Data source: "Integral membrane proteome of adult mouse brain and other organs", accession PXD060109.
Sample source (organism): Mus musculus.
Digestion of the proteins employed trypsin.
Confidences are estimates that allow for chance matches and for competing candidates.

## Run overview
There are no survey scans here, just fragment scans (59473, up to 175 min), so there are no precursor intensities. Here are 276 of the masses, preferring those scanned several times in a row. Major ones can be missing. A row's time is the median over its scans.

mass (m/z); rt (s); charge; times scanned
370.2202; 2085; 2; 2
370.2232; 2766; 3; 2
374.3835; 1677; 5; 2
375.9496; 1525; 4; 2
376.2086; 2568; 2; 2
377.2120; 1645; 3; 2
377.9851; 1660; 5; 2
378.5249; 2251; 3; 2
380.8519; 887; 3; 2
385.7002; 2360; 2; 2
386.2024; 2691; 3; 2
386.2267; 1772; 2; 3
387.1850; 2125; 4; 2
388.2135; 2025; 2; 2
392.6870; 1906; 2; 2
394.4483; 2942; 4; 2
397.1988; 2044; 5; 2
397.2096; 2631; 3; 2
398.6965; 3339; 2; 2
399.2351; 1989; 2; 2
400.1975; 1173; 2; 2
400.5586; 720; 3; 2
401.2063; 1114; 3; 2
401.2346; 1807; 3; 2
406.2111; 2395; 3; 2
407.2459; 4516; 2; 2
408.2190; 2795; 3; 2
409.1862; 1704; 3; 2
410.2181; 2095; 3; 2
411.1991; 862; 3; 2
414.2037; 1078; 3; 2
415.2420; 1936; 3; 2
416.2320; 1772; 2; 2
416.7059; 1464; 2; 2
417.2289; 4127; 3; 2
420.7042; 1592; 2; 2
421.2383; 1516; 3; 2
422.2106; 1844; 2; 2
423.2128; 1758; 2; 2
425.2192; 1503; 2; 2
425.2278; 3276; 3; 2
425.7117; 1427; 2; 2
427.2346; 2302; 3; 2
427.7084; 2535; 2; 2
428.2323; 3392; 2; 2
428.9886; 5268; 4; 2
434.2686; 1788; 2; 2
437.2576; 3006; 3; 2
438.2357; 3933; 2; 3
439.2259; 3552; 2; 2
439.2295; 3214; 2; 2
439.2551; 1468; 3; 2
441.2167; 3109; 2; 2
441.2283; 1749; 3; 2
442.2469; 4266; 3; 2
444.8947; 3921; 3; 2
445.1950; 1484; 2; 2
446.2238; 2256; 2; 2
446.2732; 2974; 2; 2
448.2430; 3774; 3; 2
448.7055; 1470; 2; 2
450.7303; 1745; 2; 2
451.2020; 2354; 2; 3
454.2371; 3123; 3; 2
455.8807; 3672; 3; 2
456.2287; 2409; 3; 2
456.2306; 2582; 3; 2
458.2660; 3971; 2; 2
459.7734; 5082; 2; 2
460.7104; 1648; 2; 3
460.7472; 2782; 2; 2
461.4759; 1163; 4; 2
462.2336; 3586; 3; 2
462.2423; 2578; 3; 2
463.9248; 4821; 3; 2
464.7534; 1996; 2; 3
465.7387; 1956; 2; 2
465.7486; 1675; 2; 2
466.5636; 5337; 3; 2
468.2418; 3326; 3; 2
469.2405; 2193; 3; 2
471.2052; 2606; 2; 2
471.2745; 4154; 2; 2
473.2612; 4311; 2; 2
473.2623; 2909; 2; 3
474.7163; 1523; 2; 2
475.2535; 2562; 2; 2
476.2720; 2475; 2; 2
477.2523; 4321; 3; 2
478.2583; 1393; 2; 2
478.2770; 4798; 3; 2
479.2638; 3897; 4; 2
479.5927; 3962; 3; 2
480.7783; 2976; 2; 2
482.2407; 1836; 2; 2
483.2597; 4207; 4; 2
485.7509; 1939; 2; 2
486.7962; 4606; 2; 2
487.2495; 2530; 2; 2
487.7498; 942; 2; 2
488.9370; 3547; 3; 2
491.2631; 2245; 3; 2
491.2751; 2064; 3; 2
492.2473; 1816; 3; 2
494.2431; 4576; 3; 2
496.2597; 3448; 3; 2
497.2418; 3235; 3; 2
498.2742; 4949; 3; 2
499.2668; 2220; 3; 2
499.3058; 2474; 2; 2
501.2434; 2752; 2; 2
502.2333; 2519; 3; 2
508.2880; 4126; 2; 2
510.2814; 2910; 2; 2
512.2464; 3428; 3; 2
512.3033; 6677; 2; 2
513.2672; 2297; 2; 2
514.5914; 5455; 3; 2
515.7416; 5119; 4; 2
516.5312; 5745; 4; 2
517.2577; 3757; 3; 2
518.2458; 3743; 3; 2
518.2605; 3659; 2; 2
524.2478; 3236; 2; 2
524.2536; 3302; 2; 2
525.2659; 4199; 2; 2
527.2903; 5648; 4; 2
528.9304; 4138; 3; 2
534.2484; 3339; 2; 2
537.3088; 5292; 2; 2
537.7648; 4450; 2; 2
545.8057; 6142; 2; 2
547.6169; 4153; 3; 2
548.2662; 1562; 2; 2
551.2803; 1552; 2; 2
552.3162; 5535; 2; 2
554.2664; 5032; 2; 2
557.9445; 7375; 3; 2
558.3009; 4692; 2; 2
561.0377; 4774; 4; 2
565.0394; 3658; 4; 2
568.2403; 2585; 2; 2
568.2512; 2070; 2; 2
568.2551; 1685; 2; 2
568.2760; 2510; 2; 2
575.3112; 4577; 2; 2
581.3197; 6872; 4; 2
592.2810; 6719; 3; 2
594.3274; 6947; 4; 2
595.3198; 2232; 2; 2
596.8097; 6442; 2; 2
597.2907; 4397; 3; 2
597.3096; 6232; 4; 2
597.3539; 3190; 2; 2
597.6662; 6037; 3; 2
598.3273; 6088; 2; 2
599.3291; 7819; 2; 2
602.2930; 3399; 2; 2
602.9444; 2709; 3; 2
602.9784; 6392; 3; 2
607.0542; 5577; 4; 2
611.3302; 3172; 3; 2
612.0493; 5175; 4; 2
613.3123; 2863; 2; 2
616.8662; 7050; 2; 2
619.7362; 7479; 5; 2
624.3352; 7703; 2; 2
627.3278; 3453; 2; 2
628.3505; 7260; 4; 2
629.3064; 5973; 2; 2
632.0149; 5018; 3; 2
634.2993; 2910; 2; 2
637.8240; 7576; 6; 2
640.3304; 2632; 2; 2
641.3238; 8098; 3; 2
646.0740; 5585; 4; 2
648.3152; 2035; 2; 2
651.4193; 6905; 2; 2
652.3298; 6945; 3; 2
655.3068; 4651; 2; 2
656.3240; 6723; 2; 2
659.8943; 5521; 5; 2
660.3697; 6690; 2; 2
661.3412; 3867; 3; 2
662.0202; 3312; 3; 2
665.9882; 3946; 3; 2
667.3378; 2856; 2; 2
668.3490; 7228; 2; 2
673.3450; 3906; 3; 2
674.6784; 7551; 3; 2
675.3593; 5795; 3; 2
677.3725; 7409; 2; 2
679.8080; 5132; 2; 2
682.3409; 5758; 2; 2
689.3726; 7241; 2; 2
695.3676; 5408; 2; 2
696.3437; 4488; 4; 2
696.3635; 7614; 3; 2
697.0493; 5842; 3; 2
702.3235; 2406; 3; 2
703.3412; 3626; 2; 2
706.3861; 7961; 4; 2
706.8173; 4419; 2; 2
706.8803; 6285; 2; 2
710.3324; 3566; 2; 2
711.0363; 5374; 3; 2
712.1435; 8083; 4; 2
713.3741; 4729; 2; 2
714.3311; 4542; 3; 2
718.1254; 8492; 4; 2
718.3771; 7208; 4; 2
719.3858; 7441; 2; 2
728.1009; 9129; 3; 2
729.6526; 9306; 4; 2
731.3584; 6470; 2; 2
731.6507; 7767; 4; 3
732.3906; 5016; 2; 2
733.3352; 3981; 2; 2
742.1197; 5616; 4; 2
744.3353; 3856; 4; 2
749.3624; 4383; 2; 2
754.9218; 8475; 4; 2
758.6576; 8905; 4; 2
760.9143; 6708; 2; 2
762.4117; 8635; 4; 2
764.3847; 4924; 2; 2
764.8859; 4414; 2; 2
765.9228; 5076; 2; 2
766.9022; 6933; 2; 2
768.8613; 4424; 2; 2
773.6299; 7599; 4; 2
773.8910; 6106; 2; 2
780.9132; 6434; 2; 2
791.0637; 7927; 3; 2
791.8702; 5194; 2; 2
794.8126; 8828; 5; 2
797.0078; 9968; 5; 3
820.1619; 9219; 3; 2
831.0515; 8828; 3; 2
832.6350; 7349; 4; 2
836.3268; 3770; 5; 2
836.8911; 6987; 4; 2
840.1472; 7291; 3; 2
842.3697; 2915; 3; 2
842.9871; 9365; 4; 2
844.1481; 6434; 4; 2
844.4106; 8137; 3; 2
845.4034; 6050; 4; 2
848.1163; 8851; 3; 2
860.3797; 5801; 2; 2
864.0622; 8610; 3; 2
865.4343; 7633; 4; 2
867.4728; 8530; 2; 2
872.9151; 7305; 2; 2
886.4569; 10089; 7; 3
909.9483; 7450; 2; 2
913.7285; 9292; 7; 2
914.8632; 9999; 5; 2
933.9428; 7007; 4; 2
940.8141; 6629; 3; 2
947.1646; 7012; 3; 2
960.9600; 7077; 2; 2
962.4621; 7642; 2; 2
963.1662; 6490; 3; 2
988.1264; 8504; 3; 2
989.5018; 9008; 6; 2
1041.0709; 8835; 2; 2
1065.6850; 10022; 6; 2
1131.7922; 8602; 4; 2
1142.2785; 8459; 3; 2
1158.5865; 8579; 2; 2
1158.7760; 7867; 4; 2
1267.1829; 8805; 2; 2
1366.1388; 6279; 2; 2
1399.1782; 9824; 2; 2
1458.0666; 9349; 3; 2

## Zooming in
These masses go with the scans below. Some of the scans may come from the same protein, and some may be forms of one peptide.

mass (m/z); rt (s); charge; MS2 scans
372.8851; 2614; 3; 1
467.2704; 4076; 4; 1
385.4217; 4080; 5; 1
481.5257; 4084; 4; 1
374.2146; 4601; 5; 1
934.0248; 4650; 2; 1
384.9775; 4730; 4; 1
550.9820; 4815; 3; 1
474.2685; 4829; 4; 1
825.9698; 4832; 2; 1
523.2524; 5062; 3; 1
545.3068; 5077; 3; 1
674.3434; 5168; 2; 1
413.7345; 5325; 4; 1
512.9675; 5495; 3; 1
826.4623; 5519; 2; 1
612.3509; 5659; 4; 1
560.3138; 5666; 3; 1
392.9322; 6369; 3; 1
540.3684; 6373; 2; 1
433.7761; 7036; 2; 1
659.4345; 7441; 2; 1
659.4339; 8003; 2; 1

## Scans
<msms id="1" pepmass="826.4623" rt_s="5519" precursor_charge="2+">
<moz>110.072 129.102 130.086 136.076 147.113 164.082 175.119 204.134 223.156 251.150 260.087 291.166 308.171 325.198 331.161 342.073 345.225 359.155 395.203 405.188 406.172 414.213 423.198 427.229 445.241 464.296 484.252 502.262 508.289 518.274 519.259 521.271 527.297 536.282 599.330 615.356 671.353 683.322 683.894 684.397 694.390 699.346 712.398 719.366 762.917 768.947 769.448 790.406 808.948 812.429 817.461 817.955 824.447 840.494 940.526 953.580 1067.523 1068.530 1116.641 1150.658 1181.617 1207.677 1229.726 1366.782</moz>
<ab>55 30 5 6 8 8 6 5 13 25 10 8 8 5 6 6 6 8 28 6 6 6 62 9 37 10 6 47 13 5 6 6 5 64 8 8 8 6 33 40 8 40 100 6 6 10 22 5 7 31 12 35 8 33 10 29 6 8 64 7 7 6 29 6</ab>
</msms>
Fragment assignments: 147.113 (y1), 204.134 (y2), 291.166 (y3), 445.241 (y5), 502.262 (y6), 712.398 (y8), 840.494 (y9), 953.580 (y10), 1116.641 (y11), 1229.726 (y12), 1366.782 (y13), 683.894 (y13^2+), 768.947 (y15^2+), 423.198 (b4), 536.282 (b5), 699.346 (b6), 812.429 (b7), 940.526 (b8), 1150.658 (b10), 1207.677 (b11), 129.102 (y1-H2O), 130.086 (y1-NH3), 331.161 (y4-NH3), 427.229 (y5-H2O), 484.252 (y6-H2O), 694.390 (y8-H2O), 405.188 (b4-H2O), 406.172 (b4-NH3), 518.274 (b5-H2O), 519.259 (b5-NH3), 395.203 (a4), 508.289 (a5), 671.353 (a6), 817.461 (p-H2O^2+), 817.955 (p-NH3^2+), 223.156 (int IH-CO), 251.150 (int IH), 308.171 (int GIH), 414.213 (int HLY), 527.297 (int IHLY), 110.072 (H immonium), 136.076 (Y immonium), 684.397 (y13^2+ isotope)
Best hit: N(+0.98)GIHLYLKPLGPGSGK - good, 95%
From: Cytochrome P450 4B1 (Cyp4b1, Q64462)

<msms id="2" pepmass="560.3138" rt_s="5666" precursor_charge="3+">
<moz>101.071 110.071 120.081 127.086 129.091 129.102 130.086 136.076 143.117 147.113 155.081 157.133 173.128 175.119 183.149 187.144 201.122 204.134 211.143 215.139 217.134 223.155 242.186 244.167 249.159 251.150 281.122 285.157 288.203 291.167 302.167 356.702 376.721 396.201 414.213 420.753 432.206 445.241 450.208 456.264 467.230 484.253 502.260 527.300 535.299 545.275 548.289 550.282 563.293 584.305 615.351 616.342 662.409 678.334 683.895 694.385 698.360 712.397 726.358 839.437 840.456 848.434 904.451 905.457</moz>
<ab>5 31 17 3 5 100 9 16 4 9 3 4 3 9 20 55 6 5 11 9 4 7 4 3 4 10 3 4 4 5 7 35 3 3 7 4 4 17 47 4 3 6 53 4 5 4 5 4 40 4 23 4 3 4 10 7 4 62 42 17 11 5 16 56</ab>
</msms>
Compared with scan 1, this peptide measures about 27.01 Da heavier. Recurring here: that scan's y1, y2, y3, y5, y6, y8 and y13^2+. Shifted by that mass: that scan's b4 to 450.208, b5 to 563.293, b6 to 726.358, b7 to 839.437.
Fragment assignments: 147.113 (y1), 204.134 (y2), 291.167 (y3), 445.241 (y5), 502.260 (y6), 615.351 (y7), 712.397 (y8), 356.702 (y8^2+), 420.753 (y9^2+), 683.895 (y13^2+), 456.264 (y13^3+), 450.208 (b4), 563.293 (b5), 726.358 (b6), 839.437 (b7), 129.102 (y1-H2O), 130.086 (y1-NH3), 484.253 (y6-H2O), 694.385 (y8-H2O), 285.157 (a3), 535.299 (a5), 698.360 (a6), 127.086 (int GP-CO), 155.081 (int GP), 183.149 (int PL-CO), 211.143 (int PL), 223.155 (int IH-CO), 242.186 (int LK), 251.150 (int IH), 414.213 (int HLY), 527.300 (int IHLY), 110.071 (H immonium), 136.076 (Y immonium)
Best hit: (+27.99)-NGIHLYLKPLGPGSGK - good, 85%
From: Cytochrome P450 4B1 (Cyp4b1, Q64462)

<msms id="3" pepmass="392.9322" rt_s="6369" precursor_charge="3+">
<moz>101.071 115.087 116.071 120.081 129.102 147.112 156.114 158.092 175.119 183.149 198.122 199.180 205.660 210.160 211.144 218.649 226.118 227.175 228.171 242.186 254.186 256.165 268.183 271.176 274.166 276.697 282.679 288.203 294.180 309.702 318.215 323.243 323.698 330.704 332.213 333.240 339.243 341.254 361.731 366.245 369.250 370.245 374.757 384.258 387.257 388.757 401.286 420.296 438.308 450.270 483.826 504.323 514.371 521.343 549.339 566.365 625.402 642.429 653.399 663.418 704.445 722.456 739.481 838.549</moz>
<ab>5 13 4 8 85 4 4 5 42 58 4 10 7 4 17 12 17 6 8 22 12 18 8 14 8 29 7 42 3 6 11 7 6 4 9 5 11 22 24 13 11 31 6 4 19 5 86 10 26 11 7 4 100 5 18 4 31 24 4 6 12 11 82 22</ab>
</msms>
Fragment assignments: 175.119 (y1), 288.203 (y2), 401.286 (y3), 514.371 (y4), 642.429 (y5), 739.481 (y6), 370.245 (y6^2+), 838.549 (y7), 483.826 (y8^2+), 211.144 (b2), 438.308 (b4), 268.183 (b5^2+), 663.418 (b6), 332.213 (b6^2+), 388.757 (b7^2+), 158.092 (y1-NH3), 271.176 (y2-NH3), 384.258 (y3-NH3), 625.402 (y5-NH3), 722.456 (y6-NH3), 361.731 (y6-NH3^2+), 420.296 (b4-H2O), 323.698 (b6-NH3^2+), 183.149 (a2), 387.257 (p-NH3^3+), 198.122 (int PQ-CO), 199.180 (int LI-CO), 226.118 (int PQ), 227.175 (int LI), 228.171 (int KV), 242.186 (int IK), 341.254 (int IKV), 101.071 (Q immonium)
Best hit: PIKVPQLILR - firm, 99%
From: Cytochrome P450 4B1 (Cyp4b1, Q64462)

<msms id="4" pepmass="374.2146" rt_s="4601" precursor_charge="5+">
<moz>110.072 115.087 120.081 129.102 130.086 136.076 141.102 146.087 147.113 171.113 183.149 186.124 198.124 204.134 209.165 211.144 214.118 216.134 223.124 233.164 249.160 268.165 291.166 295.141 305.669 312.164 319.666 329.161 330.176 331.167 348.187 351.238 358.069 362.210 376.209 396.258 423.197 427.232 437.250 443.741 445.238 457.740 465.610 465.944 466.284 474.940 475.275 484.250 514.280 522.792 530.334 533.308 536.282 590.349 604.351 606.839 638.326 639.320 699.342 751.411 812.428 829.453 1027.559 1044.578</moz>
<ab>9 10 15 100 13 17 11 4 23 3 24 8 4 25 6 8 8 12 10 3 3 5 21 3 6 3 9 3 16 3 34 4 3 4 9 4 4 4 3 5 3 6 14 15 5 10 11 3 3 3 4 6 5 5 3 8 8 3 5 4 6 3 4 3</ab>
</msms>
Relative to scan 1, this peptide measures about 215.13 Da heavier. Shared peaks include that scan's y1, y2, y3 and y5. Moved by the same mass: scan 1's b4 to 638.326 (b6 here), b5 to 751.411 (b7 here), b7 to 1027.559 (b9 here).
Fragment assignments: 147.113 (y1), 204.134 (y2), 291.166 (y3), 146.087 (y3^2+), 348.187 (y4), 445.238 (y5), 223.124 (y5^2+), 216.134 (b2), 638.326 (b6), 319.666 (b6^2+), 751.411 (b7), 376.209 (b7^2+), 457.740 (b8^2+), 1027.559 (b9), 514.280 (b9^2+), 474.940 (b13^3+), 129.102 (y1-H2O), 130.086 (y1-NH3), 186.124 (y2-H2O), 330.176 (y4-H2O), 427.232 (y5-H2O), 214.118 (y5-H2O^2+), 198.124 (b2-H2O), 171.113 (int GI), 183.149 (int PL-CO), 211.144 (int PL), 268.165 (int PLG), 396.258 (int KPLG), 423.197 (int N(+0.98)GIH), 110.072 (H immonium), 136.076 (Y immonium), 475.275 (b13^3+ isotope)
Best hit: SKN(+0.98)GIHLYLKPLGPGSGK - fair, 80%
From: Cytochrome P450 4B1 (Cyp4b1, Q64462), if the peptide is right

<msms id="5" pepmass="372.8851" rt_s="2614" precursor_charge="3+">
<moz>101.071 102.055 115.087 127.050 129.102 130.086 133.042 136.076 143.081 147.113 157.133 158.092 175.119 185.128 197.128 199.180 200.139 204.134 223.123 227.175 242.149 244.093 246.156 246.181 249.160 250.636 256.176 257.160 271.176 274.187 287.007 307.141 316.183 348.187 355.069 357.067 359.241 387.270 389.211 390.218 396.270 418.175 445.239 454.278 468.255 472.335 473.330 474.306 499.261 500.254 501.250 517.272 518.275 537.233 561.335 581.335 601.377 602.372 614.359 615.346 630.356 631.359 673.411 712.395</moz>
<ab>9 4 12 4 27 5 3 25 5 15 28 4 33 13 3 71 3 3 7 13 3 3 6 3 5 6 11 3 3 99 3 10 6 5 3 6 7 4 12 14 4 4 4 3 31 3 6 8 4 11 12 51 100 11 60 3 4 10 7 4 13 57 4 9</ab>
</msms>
Against scan 1, the neutral mass is about 535.28 Da lighter. Recurring here: that scan's y1, y2, y5 and y8.
Fragment assignments: 147.113 (y1), 204.134 (y2), 348.187 (y4), 445.239 (y5), 223.123 (y5^2+), 615.346 (y7), 712.395 (y8), 129.102 (y1-H2O), 130.086 (y1-NH3), 249.160 (a2), 136.076 (Y immonium)
Best hit: YLKPLGPGSGK - good, 85%
From: Cytochrome P450 4B1 (Cyp4b1, Q64462)

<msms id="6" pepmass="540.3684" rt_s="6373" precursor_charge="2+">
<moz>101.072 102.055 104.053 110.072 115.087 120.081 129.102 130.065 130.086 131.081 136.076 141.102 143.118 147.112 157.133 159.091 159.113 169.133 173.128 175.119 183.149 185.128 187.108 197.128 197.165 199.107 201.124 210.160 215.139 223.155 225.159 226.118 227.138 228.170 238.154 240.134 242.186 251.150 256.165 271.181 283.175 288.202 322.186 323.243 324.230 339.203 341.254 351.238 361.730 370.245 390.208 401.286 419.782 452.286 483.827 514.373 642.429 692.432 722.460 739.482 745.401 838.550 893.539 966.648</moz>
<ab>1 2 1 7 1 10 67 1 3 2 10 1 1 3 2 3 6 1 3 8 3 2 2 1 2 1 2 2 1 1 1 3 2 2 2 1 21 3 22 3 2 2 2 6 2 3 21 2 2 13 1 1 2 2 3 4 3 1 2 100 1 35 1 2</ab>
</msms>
Relative to scan 3, the neutral mass is about 97.05 Da lighter. Recurring here: scan 3's y2, y3, y4, y5, y6, y6^2+, y7 and y8^2+. Shifted by that mass: that scan's b4 to 341.254 (b3 here).
Fragment assignments: 175.119 (y1), 288.202 (y2), 401.286 (y3), 514.373 (y4), 642.429 (y5), 739.482 (y6), 370.245 (y6^2+), 838.550 (y7), 419.782 (y7^2+), 966.648 (y8), 483.827 (y8^2+), 242.186 (b2), 341.254 (b3), 722.460 (y6-NH3), 361.730 (y6-NH3^2+), 225.159 (b2-NH3), 323.243 (b3-H2O), 324.230 (b3-NH3), 169.133 (int VP-CO), 197.128 (int VP), 226.118 (int PQ), 228.170 (int KV), 339.203 (int PQL), 452.286 (int PQLI), 101.072 (Q immonium)
Best hit: IKVPQLILR - firm, 99%
From: Cytochrome P450 4B1 (Cyp4b1, Q64462)

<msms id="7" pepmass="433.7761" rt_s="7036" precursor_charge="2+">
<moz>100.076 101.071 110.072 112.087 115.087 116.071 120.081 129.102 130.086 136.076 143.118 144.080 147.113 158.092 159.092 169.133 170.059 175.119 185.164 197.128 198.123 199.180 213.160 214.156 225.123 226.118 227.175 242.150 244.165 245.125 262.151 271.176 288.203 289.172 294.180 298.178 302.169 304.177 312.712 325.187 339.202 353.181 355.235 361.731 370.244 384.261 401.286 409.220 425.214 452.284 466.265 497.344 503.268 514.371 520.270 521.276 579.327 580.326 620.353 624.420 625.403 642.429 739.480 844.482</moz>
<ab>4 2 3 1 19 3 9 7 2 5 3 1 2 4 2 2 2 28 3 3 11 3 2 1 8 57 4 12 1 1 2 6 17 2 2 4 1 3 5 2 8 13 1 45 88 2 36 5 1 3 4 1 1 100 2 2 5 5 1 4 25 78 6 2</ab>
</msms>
Relative to scan 6, this peptide measures about 213.18 Da lighter. Recurring here: that scan's y1, y2, y3, y4, y5, y6 and y6^2+.
Fragment assignments: 175.119 (y1), 288.203 (y2), 401.286 (y3), 514.371 (y4), 642.429 (y5), 739.480 (y6), 370.244 (y6^2+), 225.123 (b2), 353.181 (b3), 466.265 (b4), 158.092 (y1-NH3), 271.176 (y2-NH3), 384.261 (y3-NH3), 497.344 (y4-NH3), 625.403 (y5-NH3), 361.731 (y6-NH3^2+), 100.076 (a1), 197.128 (a2), 325.187 (a3), 198.123 (int PQ-CO), 199.180 (int LI-CO), 214.156 (int QL-CO), 226.118 (int PQ), 227.175 (int LI), 242.150 (int QL), 339.202 (int PQL), 355.235 (int QLI), 452.284 (int PQLI), 101.071 (Q immonium), 112.087 (R-NH3 immonium)
Best hit: (+27.99)-VPQLILR - good, 90%
From: Cytochrome P450 4B1 (Cyp4b1, Q64462)

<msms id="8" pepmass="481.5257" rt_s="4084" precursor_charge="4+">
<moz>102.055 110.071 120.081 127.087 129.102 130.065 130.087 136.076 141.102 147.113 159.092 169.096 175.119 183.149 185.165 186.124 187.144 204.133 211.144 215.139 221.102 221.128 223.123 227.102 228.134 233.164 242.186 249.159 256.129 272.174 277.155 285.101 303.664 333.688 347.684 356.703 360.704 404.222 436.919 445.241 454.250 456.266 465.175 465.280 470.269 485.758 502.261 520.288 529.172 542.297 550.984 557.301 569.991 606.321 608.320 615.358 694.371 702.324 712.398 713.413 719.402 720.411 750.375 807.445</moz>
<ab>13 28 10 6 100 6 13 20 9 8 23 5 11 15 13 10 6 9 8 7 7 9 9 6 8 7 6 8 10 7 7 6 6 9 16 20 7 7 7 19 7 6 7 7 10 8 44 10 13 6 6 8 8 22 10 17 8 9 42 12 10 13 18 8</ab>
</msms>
Fragment assignments: nothing assigned
Best hit: no reliable match

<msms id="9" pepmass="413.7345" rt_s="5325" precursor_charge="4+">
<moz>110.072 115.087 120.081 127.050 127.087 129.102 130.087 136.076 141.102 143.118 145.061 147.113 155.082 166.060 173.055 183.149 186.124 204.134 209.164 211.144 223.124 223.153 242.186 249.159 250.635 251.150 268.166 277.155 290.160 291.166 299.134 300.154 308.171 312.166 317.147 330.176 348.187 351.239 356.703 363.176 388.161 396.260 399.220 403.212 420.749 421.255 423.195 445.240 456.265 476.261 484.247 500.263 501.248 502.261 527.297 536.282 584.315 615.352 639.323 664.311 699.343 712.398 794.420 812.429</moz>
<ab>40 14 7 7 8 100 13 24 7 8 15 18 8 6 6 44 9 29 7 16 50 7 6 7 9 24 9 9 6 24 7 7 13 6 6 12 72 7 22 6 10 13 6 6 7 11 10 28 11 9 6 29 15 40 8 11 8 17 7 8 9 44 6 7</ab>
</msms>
The same neutral mass as scan 1, at another charge, but 3 min earlier. The peaks in common include that scan's b6, b7, y1, y2, y3, y5, y6 and y8.
Fragment assignments: 147.113 (y1), 204.134 (y2), 291.166 (y3), 348.187 (y4), 445.240 (y5), 223.124 (y5^2+), 502.261 (y6), 712.398 (y8), 356.703 (y8^2+), 420.749 (y9^2+), 456.265 (y13^3+), 173.055 (b2), 423.195 (b4), 536.282 (b5), 699.343 (b6), 812.429 (b7), 129.102 (y1-H2O), 130.087 (y1-NH3), 186.124 (y2-H2O), 330.176 (y4-H2O), 484.247 (y6-H2O), 794.420 (b7-H2O), 145.061 (a2), 127.087 (int GP-CO), 155.082 (int GP), 183.149 (int PL-CO), 211.144 (int PL), 223.153 (int IH-CO), 242.186 (int LK), 249.159 (int LY-CO), 251.150 (int IH), 268.166 (int PLG), 277.155 (int LY), 299.134 (int GPGS), 308.171 (int GIH), 396.260 (int KPLG), 421.255 (int GIHL), 527.297 (int IHLY), 110.072 (H immonium), 136.076 (Y immonium)
Best hit: N(+0.98)GIHLYLKPLGPGSGK - firm, 98%
From: Cytochrome P450 4B1 (Cyp4b1, Q64462)

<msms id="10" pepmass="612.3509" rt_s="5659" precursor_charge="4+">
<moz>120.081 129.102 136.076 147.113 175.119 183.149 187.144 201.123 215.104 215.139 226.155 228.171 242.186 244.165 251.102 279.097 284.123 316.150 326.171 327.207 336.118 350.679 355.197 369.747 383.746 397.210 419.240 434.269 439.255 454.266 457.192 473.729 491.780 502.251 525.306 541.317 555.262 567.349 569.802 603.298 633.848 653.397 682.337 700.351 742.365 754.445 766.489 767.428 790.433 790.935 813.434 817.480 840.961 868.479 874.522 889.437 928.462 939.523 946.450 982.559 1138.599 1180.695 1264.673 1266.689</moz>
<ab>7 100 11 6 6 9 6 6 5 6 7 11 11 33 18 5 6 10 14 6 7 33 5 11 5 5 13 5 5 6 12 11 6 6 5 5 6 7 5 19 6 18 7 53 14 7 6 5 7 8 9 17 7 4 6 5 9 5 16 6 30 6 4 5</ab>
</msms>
Fragment assignments: 147.113 (y1), 244.165 (y2), 502.251 (y4), 603.298 (y5), 700.351 (y6), 350.679 (y6^2+), 813.434 (y7), 928.462 (y8), 1138.599 (y10), 569.802 (y10^2+), 1266.689 (y11), 633.848 (y11^2+), 790.433 (y14^2+), 840.961 (y15^2+), 242.186 (b2), 653.397 (b6), 327.207 (b6^2+), 766.489 (b7), 383.746 (b7^2+), 434.269 (b8^2+), 982.559 (b9), 491.780 (b9^2+), 541.317 (b10^2+), 1180.695 (b11), 817.480 (b15^2+), 767.428 (b21^3+), 129.102 (y1-H2O), 226.155 (y2-H2O), 355.197 (y3-H2O), 682.337 (y6-H2O), 187.144 (int IT-CO), 215.104 (int DV), 215.139 (int IT), 228.171 (int VK), 284.123 (int PAD), 316.150 (int TDV), 326.171 (int PID), 397.210 (int PADI), 439.255 (int PIDL), 454.266 (int KPID), 457.192 (int PTEE), 790.935 (y14^2+ isotope)
Best hit: LKKPADITDVVKPIDLPTEEPK - firm, 99%
From: Kallikrein-1 (Klk1, P15947) (or a close relative)

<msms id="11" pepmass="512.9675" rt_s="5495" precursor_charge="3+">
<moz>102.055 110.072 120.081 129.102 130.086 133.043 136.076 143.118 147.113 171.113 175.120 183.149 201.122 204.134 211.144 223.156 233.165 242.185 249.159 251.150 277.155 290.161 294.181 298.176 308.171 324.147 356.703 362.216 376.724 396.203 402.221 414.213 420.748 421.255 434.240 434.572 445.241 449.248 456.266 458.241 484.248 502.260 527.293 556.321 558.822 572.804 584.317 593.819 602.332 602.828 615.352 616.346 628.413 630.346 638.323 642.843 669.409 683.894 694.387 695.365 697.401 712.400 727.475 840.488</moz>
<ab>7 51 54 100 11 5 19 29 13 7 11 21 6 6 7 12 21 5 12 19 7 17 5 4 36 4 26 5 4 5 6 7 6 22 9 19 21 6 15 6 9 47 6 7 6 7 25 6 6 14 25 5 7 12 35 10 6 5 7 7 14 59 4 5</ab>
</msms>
Compared with scan 5, this peptide measures about 420.25 Da heavier. Recurring here: that scan's y1, y2, y5 and y8.
Fragment assignments: 147.113 (y1), 204.134 (y2), 445.241 (y5), 502.260 (y6), 712.400 (y8), 356.703 (y8^2+), 840.488 (y9), 420.748 (y9^2+), 558.822 (y11^2+), 683.894 (y13^2+), 456.266 (y13^3+), 171.113 (b2), 308.171 (b3), 421.255 (b4), 584.317 (b5), 697.401 (b6), 129.102 (y1-H2O), 130.086 (y1-NH3), 484.248 (y6-H2O), 694.387 (y8-H2O), 695.365 (y8-NH3), 290.161 (b3-H2O), 143.118 (a2), 556.321 (a5), 669.409 (a6), 183.149 (int PL-CO), 211.144 (int PL), 223.156 (int IH-CO), 242.185 (int LK), 249.159 (int LY-CO), 251.150 (int IH), 277.155 (int LY), 414.213 (int HLY), 527.293 (int IHLY), 110.072 (H immonium), 136.076 (Y immonium)
Best hit: GIHLYLKPLGPGSGK - firm, 99%
From: Cytochrome P450 4B1 (Cyp4b1, Q64462)

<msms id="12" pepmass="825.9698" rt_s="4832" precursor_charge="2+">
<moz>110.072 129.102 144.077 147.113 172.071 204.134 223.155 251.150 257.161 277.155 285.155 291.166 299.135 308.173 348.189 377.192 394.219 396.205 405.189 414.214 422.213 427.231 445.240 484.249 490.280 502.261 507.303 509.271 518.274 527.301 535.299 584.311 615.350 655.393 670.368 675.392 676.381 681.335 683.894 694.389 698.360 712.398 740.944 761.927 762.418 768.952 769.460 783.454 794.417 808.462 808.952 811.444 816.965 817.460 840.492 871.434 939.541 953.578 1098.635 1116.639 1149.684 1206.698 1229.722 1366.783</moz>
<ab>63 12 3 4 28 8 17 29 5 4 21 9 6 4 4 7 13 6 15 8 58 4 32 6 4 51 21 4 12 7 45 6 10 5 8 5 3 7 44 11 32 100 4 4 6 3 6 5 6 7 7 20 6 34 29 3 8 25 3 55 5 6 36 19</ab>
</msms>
Relative to scan 9, the neutral mass is about 0.98 Da lighter. The peaks in common include scan 9's y1, y2, y3, y4, y5, y6 and y8. Moved by the same mass: that scan's b2 to 172.071, b4 to 422.213, b5 to 535.299, b6 to 698.360, b7 to 811.444.
Fragment assignments: 147.113 (y1), 204.134 (y2), 291.166 (y3), 348.189 (y4), 445.240 (y5), 502.261 (y6), 615.350 (y7), 712.398 (y8), 840.492 (y9), 953.578 (y10), 1116.639 (y11), 1229.722 (y12), 1366.783 (y13), 683.894 (y13^2+), 768.952 (y15^2+), 172.071 (b2), 285.155 (b3), 422.213 (b4), 535.299 (b5), 698.360 (b6), 811.444 (b7), 939.541 (b8), 1149.684 (b10), 1206.698 (b11), 129.102 (y1-H2O), 427.231 (y5-H2O), 484.249 (y6-H2O), 694.389 (y8-H2O), 1098.635 (y11-H2O), 405.189 (b4-NH3), 518.274 (b5-NH3), 681.335 (b6-NH3), 794.417 (b7-NH3), 144.077 (a2), 257.161 (a3), 394.219 (a4), 507.303 (a5), 670.368 (a6), 783.454 (a7), 816.965 (p-H2O^2+), 817.460 (p-NH3^2+), 223.155 (int IH-CO), 251.150 (int IH), 277.155 (int LY), 299.135 (int GPGS), 308.173 (int GIH), 414.214 (int HLY), 509.271 (int PLGPGS), 527.301 (int IHLY), 110.072 (H immonium), 769.460 (y15^2+ isotope)
Best hit: NGIHLYLKPLGPGSGK - firm, 99%
From: Cytochrome P450 4B1 (Cyp4b1, Q64462)

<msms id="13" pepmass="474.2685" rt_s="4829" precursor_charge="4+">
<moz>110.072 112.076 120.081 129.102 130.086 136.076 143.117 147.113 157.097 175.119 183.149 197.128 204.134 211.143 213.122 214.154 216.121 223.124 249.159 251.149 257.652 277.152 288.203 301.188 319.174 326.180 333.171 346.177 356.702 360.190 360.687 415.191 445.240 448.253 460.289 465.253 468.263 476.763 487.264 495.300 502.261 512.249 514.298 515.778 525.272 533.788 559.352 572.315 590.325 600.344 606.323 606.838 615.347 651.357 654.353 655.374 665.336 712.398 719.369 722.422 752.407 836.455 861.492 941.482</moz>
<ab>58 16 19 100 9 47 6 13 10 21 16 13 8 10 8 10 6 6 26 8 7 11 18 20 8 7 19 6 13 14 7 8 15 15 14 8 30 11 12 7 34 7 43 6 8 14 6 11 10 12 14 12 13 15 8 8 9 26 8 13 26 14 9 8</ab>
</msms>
Against scan 2, the neutral mass is about 215.13 Da heavier. Recurring here: scan 2's y1, y2, y5, y6, y7, y8 and y8^2+. Moved by the same mass: that scan's b4 to 665.336 (b6 here), b6 to 941.482 (b8 here).
Fragment assignments: 147.113 (y1), 204.134 (y2), 445.240 (y5), 223.124 (y5^2+), 502.261 (y6), 615.347 (y7), 712.398 (y8), 356.702 (y8^2+), 415.191 (b4), 665.336 (b6), 333.171 (b6^2+), 941.482 (b8), 129.102 (y1-H2O), 130.086 (y1-NH3), 110.072 (H immonium), 136.076 (Y immonium)
Best hit: (+27.99)-SKNGIHLYLKPLGPGSGK - fair, 80%
From: Cytochrome P450 4B1 (Cyp4b1, Q64462), if the peptide is right

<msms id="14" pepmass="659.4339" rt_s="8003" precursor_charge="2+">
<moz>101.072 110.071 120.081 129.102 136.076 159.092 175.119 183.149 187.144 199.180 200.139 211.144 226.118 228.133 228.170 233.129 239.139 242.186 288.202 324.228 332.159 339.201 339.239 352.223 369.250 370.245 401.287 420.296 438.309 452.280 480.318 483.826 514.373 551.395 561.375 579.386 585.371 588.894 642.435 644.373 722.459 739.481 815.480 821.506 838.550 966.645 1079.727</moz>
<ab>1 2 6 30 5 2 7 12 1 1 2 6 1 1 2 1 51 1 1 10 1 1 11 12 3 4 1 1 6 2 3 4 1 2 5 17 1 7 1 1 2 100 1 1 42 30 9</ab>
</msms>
Against scan 7, the neutral mass is about 451.32 Da heavier. Shared peaks include that scan's y1, y2, y3, y4, y5, y6 and y6^2+.
Fragment assignments: 175.119 (y1), 288.202 (y2), 401.287 (y3), 514.373 (y4), 642.435 (y5), 739.481 (y6), 370.245 (y6^2+), 838.550 (y7), 966.645 (y8), 483.826 (y8^2+), 1079.727 (y9), 588.894 (y10^2+), 239.139 (b2), 352.223 (b3), 480.318 (b4), 579.386 (b5), 722.459 (y6-NH3), 561.375 (b5-H2O), 211.144 (a2), 324.228 (a3), 551.395 (a5), 226.118 (int PQ), 228.170 (int KV), 242.186 (int IK), 339.201 (int PQL), 339.239 (int PIK), 438.309 (int PIKV), 101.072 (Q immonium)
Best hit: (+27.99)-IPIKVPQLILR - good, 85%
From: Cytochrome P450 4B1 (Cyp4b1, Q64462)

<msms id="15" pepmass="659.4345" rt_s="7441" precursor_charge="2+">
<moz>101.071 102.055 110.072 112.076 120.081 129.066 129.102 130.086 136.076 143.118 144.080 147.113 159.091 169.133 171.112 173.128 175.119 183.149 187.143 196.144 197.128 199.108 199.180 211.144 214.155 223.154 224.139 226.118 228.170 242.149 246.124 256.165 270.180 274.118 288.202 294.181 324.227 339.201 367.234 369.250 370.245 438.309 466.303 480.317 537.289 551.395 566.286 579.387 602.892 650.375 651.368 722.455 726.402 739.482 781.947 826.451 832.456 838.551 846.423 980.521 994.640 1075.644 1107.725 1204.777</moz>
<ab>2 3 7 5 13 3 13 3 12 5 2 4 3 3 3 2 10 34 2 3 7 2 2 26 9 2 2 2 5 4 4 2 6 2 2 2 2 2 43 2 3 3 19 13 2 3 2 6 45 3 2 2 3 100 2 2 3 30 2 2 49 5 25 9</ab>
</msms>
Same precursor as scan 14, but 9 min earlier. A modification may sit on another residue here, which would move the fragments between the two sites. Recurring here: scan 14's b4, b5, y1, y2, y6, y6^2+ and y7.
Fragment assignments: 175.119 (y1), 288.202 (y2), 739.482 (y6), 370.245 (y6^2+), 838.551 (y7), 994.640 (y8), 1107.725 (y9), 1204.777 (y10), 602.892 (y10^2+), 211.144 (b2), 324.227 (b3), 480.317 (b4), 579.387 (b5), 722.455 (y6-NH3), 183.149 (a2), 551.395 (a5), 169.133 (int VP-CO), 197.128 (int VP), 214.155 (int QL-CO), 226.118 (int PQ), 228.170 (int K(+27.99)V-CO), 242.149 (int QL), 256.165 (int K(+27.99)V), 270.180 (int IK(+27.99)), 339.201 (int PQL), 367.234 (int PIK(+27.99)), 369.250 (int IK(+27.99)V), 466.303 (int PIK(+27.99)V), 101.071 (Q immonium)
Best hit: IPIK(+27.99)VPQLILR - good, 90%
From: Cytochrome P450 4B1 (Cyp4b1, Q64462)

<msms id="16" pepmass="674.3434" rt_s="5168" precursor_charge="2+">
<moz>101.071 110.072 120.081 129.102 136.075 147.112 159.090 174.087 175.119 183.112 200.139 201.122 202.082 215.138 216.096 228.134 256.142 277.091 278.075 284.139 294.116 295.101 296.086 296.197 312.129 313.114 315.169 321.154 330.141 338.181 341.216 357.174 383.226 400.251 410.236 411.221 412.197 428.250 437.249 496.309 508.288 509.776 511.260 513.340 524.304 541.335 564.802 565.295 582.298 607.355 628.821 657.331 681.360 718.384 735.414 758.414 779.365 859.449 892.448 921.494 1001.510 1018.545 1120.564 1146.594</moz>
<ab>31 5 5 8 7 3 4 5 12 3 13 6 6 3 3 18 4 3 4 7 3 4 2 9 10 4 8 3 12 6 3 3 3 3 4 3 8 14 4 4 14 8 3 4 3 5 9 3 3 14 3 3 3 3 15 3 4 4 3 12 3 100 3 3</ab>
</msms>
Fragment assignments: 175.119 (y1), 338.181 (y2), 437.249 (y3), 508.288 (y4), 607.355 (y5), 735.414 (y6), 921.494 (y7), 1018.545 (y8), 509.776 (y8^2+), 1146.594 (y9), 202.082 (b2), 330.141 (b3), 321.154 (y2-NH3), 718.384 (y6-NH3), 1001.510 (y8-NH3), 565.295 (y9-NH3^2+), 312.129 (b3-H2O), 313.114 (b3-NH3), 174.087 (a2), 200.139 (int QV-CO), 216.096 (int SQ), 228.134 (int QV), 256.142 (int PW-CO), 284.139 (int PW), 412.197 (int QPW), 582.298 (int PWQVA), 101.071 (Q immonium), 136.075 (Y immonium), 159.090 (W immonium)
Best hit: NSQPWQVAVYR - firm, 99%
From: Kallikrein-1 (Klk1, P15947) (or a close relative)

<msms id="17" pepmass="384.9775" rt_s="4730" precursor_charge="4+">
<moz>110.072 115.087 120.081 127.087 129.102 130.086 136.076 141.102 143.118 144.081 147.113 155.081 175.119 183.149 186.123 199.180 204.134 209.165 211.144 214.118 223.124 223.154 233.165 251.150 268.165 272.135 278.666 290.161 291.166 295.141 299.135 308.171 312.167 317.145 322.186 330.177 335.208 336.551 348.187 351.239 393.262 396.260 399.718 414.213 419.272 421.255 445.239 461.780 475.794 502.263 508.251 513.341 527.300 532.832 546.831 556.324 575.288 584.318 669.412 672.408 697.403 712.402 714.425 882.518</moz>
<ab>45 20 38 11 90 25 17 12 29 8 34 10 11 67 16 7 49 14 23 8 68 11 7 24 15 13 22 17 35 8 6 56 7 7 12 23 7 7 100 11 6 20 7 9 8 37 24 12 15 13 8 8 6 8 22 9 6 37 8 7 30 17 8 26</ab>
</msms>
Same neutral mass as scan 11, in a different charge state, but 13 min earlier. The peaks in common include that scan's b4, b5, b6, y1, y2, y5, y6 and y8.
Fragment assignments: 147.113 (y1), 204.134 (y2), 291.166 (y3), 348.187 (y4), 445.239 (y5), 223.124 (y5^2+), 502.263 (y6), 712.402 (y8), 308.171 (b3), 421.255 (b4), 584.318 (b5), 697.403 (b6), 461.780 (b8^2+), 546.831 (b10^2+), 129.102 (y1-H2O), 130.086 (y1-NH3), 186.123 (y2-H2O), 330.177 (y4-H2O), 214.118 (y5-H2O^2+), 290.161 (b3-H2O), 143.118 (a2), 393.262 (a4), 556.324 (a5), 669.412 (a6), 127.087 (int GP-CO), 155.081 (int GP), 183.149 (int PL-CO), 211.144 (int PL), 223.154 (int IH-CO), 251.150 (int IH), 268.165 (int PLG), 299.135 (int GPGS), 396.260 (int KPLG), 414.213 (int HLY), 527.300 (int IHLY), 110.072 (H immonium), 136.076 (Y immonium)
Best hit: GIHLYLKPLGPGSGK - firm, 99%
From: Cytochrome P450 4B1 (Cyp4b1, Q64462)

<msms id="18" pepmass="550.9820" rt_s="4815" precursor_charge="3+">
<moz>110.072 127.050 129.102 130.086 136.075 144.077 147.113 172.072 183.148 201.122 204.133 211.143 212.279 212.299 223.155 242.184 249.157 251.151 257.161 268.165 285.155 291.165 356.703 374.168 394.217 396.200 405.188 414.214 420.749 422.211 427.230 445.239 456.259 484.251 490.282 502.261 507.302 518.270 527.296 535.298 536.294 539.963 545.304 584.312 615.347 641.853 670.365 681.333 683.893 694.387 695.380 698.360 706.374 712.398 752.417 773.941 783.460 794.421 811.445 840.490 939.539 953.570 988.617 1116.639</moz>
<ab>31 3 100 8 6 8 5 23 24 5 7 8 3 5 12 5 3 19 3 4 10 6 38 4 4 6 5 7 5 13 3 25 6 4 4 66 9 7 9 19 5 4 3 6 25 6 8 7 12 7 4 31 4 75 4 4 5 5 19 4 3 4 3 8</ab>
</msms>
The same neutral mass as scan 12, at another charge and at about the same time. Shared peaks include scan 12's y5, y6, y7, y8, y9, y10, y11 and y13^2+.
Fragment assignments: 147.113 (y1), 204.133 (y2), 291.165 (y3), 445.239 (y5), 502.261 (y6), 615.347 (y7), 712.398 (y8), 356.703 (y8^2+), 840.490 (y9), 420.749 (y9^2+), 953.570 (y10), 1116.639 (y11), 683.893 (y13^2+), 172.072 (b2), 285.155 (b3), 422.211 (b4), 535.298 (b5), 698.360 (b6), 811.445 (b7), 939.539 (b8), 129.102 (y1-H2O), 130.086 (y1-NH3), 427.230 (y5-H2O), 484.251 (y6-H2O), 694.387 (y8-H2O), 695.380 (y8-NH3), 405.188 (b4-NH3), 518.270 (b5-NH3), 681.333 (b6-NH3), 794.421 (b7-NH3), 144.077 (a2), 257.161 (a3), 394.217 (a4), 507.302 (a5), 670.365 (a6), 545.304 (p-NH3^3+), 183.148 (int PL-CO), 211.143 (int PL), 223.155 (int IH-CO), 242.184 (int LK), 251.151 (int IH), 268.165 (int PLG), 414.214 (int HLY), 527.296 (int IHLY), 110.072 (H immonium), 136.075 (Y immonium)
Best hit: NGIHLYLKPLGPGSGK - firm, 99%
From: Cytochrome P450 4B1 (Cyp4b1, Q64462)

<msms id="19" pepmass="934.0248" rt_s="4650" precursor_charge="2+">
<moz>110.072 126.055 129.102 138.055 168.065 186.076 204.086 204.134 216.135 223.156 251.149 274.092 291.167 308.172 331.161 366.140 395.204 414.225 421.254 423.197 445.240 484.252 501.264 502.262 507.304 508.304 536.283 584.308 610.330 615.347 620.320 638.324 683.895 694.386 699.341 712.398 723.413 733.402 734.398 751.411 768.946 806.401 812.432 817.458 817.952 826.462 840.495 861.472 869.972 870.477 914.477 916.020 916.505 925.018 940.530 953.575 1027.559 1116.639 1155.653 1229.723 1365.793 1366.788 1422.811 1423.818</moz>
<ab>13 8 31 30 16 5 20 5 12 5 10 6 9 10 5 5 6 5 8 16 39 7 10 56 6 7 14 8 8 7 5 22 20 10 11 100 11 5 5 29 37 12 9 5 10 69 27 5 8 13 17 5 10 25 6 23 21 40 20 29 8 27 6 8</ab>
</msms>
Compared with scan 1, this peptide measures about 215.12 Da heavier. Shared peaks include that scan's y8, y9, y10, y11, y12, y13, y13^2+ and y15^2+. Shifted by that mass: scan 1's b4 to 638.324 (b6 here), b5 to 751.411 (b7 here), b6 to 914.477 (b8 here), b7 to 1027.559 (b9 here), b8 to 1155.653 (b10 here).
Fragment assignments: 204.134 (y2), 291.167 (y3), 445.240 (y5), 502.262 (y6), 615.347 (y7), 712.398 (y8), 840.495 (y9), 953.575 (y10), 1116.639 (y11), 1229.723 (y12), 1366.788 (y13), 683.895 (y13^2+), 768.946 (y15^2+), 826.462 (y16^2+), 216.135 (b2), 331.161 (b3), 501.264 (b5), 638.324 (b6), 751.411 (b7), 914.477 (b8), 1027.559 (b9), 1155.653 (b10), 1365.793 (b12), 1422.811 (b13), 129.102 (y1-H2O), 484.252 (y6-H2O), 694.386 (y8-H2O), 817.458 (y16-H2O^2+), 817.952 (y16-NH3^2+), 620.320 (b6-H2O), 733.402 (b7-H2O), 610.330 (a6), 723.413 (a7), 925.018 (p-H2O^2+), 223.156 (int IH-CO), 251.149 (int IH), 308.172 (int GIH), 421.254 (int GIHL), 423.197 (int N(+0.98)GIH), 110.072 (H immonium), 1423.818 (b13 isotope)
Best hit: SKN(+0.98)GIHLYLKPLGPGSGK - firm, 99%
From: Cytochrome P450 4B1 (Cyp4b1, Q64462)

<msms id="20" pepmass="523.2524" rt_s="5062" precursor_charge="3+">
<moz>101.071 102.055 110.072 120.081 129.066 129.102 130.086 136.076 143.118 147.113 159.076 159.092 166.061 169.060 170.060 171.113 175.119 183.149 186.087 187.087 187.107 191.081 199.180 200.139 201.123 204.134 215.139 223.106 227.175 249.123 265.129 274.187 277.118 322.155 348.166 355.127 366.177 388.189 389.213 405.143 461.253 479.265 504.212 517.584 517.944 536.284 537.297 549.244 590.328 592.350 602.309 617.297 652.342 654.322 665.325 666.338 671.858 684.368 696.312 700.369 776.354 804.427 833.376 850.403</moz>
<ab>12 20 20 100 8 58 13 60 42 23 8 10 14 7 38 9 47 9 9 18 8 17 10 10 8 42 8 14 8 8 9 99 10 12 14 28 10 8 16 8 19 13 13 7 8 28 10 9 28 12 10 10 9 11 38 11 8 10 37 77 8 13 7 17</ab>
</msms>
Fragment assignments: nothing assigned
Best hit: no reliable match

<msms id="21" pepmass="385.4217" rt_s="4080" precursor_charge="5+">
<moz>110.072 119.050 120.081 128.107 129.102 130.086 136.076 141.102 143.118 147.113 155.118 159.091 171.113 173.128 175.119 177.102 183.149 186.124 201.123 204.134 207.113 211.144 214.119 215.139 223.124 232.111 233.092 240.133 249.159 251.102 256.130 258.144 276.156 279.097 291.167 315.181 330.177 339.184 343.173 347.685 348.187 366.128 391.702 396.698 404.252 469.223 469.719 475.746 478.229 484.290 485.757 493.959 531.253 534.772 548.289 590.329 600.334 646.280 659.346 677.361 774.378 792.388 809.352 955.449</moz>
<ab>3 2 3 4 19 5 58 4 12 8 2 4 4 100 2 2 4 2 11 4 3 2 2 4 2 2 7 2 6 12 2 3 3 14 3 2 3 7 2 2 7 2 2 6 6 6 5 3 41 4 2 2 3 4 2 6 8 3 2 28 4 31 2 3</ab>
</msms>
Fragment assignments: 147.113 (y1), 204.134 (y2), 291.167 (y3), 348.187 (y4), 223.124 (y5^2+), 493.959 (y14^3+), 347.685 (b6^2+), 485.757 (b8^2+), 129.102 (y1-H2O), 130.086 (y1-NH3), 186.124 (y2-H2O), 330.177 (y4-H2O), 214.119 (y5-H2O^2+), 256.130 (b2-NH3), 110.072 (H immonium), 136.076 (Y immonium)
Best hit: (+57.02)-SKNGIHLYLKPLGPGSGK - speculative, 15% or SKNGIH(+57.02)LYLKPLGPGSGK - speculative, 15% or SK(+57.02)NGIHLYLKPLGPGSGK - speculative, 5%
These differ only in where the modification sits.
From: Cytochrome P450 4B1 (Cyp4b1, Q64462), if the peptide is right

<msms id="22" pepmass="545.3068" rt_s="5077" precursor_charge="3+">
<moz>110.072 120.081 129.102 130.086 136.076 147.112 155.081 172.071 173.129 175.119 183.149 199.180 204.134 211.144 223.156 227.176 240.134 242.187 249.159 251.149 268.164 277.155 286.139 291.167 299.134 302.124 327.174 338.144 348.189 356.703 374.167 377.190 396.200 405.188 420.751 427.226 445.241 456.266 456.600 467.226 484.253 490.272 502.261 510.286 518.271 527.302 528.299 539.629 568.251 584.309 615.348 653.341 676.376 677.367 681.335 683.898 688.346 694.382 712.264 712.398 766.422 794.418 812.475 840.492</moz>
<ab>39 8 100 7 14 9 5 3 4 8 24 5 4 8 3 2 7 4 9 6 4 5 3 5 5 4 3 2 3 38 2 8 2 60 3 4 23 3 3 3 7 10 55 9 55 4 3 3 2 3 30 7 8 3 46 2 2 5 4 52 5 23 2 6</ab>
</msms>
Relative to scan 18, this peptide measures about 17.03 Da lighter. Recurring here: scan 18's y5, y6, y7, y8, y8^2+, y9, y9^2+ and y13^2+. Moved by the same mass: that scan's b4 to 405.188, b5 to 518.271, b6 to 681.335, b7 to 794.418.
Fragment assignments: 147.112 (y1), 204.134 (y2), 291.167 (y3), 348.189 (y4), 445.241 (y5), 502.261 (y6), 615.348 (y7), 712.398 (y8), 356.703 (y8^2+), 840.492 (y9), 420.751 (y9^2+), 683.898 (y13^2+), 456.266 (y13^3+), 405.188 (b4), 518.271 (b5), 681.335 (b6), 794.418 (b7), 510.286 (b9^2+), 129.102 (y1-H2O), 130.086 (y1-NH3), 427.226 (y5-H2O), 484.253 (y6-H2O), 694.382 (y8-H2O), 240.134 (a3), 377.190 (a4), 653.341 (a6), 766.422 (a7), 539.629 (p-NH3^3+), 155.081 (int GP), 183.149 (int PL-CO), 211.144 (int PL), 223.156 (int IH-CO), 242.187 (int LK), 249.159 (int LY-CO), 251.149 (int IH), 268.164 (int PLG), 277.155 (int LY), 299.134 (int GPGS), 110.072 (H immonium), 136.076 (Y immonium), 456.600 (y13^3+ isotope)
Best hit: N(-17.03)GIHLYLKPLGPGSGK - fair, 65%
From: Cytochrome P450 4B1 (Cyp4b1, Q64462), if the peptide is right

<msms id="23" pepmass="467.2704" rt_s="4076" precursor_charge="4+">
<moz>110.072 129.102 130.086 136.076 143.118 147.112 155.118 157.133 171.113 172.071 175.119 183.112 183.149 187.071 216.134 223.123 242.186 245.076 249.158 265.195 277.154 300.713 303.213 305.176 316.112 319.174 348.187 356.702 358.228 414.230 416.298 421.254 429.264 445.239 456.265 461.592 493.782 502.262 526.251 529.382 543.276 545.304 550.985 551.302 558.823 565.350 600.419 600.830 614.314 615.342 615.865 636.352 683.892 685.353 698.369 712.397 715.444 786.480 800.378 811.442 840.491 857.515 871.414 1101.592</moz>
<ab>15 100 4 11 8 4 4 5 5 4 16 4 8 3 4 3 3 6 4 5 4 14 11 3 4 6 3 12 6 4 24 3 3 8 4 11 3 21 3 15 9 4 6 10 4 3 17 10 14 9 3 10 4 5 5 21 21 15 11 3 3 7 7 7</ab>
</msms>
Against scan 19, the neutral mass is about 0.98 Da lighter. Recurring here: that scan's b2, y5, y6, y7, y8, y9 and y13^2+.
Fragment assignments: 147.112 (y1), 348.187 (y4), 445.239 (y5), 223.123 (y5^2+), 502.262 (y6), 615.342 (y7), 712.397 (y8), 356.702 (y8^2+), 840.491 (y9), 558.823 (y11^2+), 683.892 (y13^2+), 456.265 (y13^3+), 550.985 (y16^3+), 216.134 (b2), 319.174 (b6^2+), 129.102 (y1-H2O), 130.086 (y1-NH3), 421.254 (int GIHL), 110.072 (H immonium), 136.076 (Y immonium)
Best hit: SKNGIHLYLKPLGPGSGK - firm, 99%
From: Cytochrome P450 4B1 (Cyp4b1, Q64462)

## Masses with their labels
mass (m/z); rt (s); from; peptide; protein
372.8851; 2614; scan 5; YLKPLGPGSGK; Cyp4b1
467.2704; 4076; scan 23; SKNGIHLYLKPLGPGSGK; Cyp4b1
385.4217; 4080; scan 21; (+57.02)-SKNGIHLYLKPLGPGSGK (only a guess); Cyp4b1, if the peptide is right
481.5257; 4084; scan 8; no label; -
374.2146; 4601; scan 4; SKN(+0.98)GIHLYLKPLGPGSGK (uncertain); Cyp4b1, if the peptide is right
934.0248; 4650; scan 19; SKN(+0.98)GIHLYLKPLGPGSGK; Cyp4b1
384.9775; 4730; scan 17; GIHLYLKPLGPGSGK; Cyp4b1
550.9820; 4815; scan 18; NGIHLYLKPLGPGSGK; Cyp4b1
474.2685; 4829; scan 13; (+27.99)-SKNGIHLYLKPLGPGSGK (uncertain); Cyp4b1, if the peptide is right
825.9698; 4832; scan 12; NGIHLYLKPLGPGSGK; Cyp4b1
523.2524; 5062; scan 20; no label; -
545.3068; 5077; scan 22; N(-17.03)GIHLYLKPLGPGSGK (uncertain); Cyp4b1, if the peptide is right
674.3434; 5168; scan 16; NSQPWQVAVYR; Klk1 (or a close relative)
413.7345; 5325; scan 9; N(+0.98)GIHLYLKPLGPGSGK; Cyp4b1
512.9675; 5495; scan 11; GIHLYLKPLGPGSGK; Cyp4b1
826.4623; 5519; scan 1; N(+0.98)GIHLYLKPLGPGSGK; Cyp4b1
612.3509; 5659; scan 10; LKKPADITDVVKPIDLPTEEPK; Klk1 (or a close relative)
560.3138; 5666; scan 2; (+27.99)-NGIHLYLKPLGPGSGK; Cyp4b1
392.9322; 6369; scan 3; PIKVPQLILR; Cyp4b1
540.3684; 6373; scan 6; IKVPQLILR; Cyp4b1
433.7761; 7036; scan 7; (+27.99)-VPQLILR; Cyp4b1
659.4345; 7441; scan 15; IPIK(+27.99)VPQLILR; Cyp4b1
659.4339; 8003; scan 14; (+27.99)-IPIKVPQLILR; Cyp4b1

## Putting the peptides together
- Scans 1, 2, 3, 5, 6, 7, 9, 11, 12, 14, 15, 17, 18, 19 and 23: 8 peptides of Cytochrome P450 4B1 (Cyp4b1, Q64462). These scans cover residues 483-511 of its 511 residues. Scans 4, 13, 21 and 22 may belong here too.
- Scans 10 and 16: 2 peptides of Kallikrein-1 (Klk1, P15947). These scans cover residues 34-44 and 126-147 of its 261 residues. Each could also come from a close relative.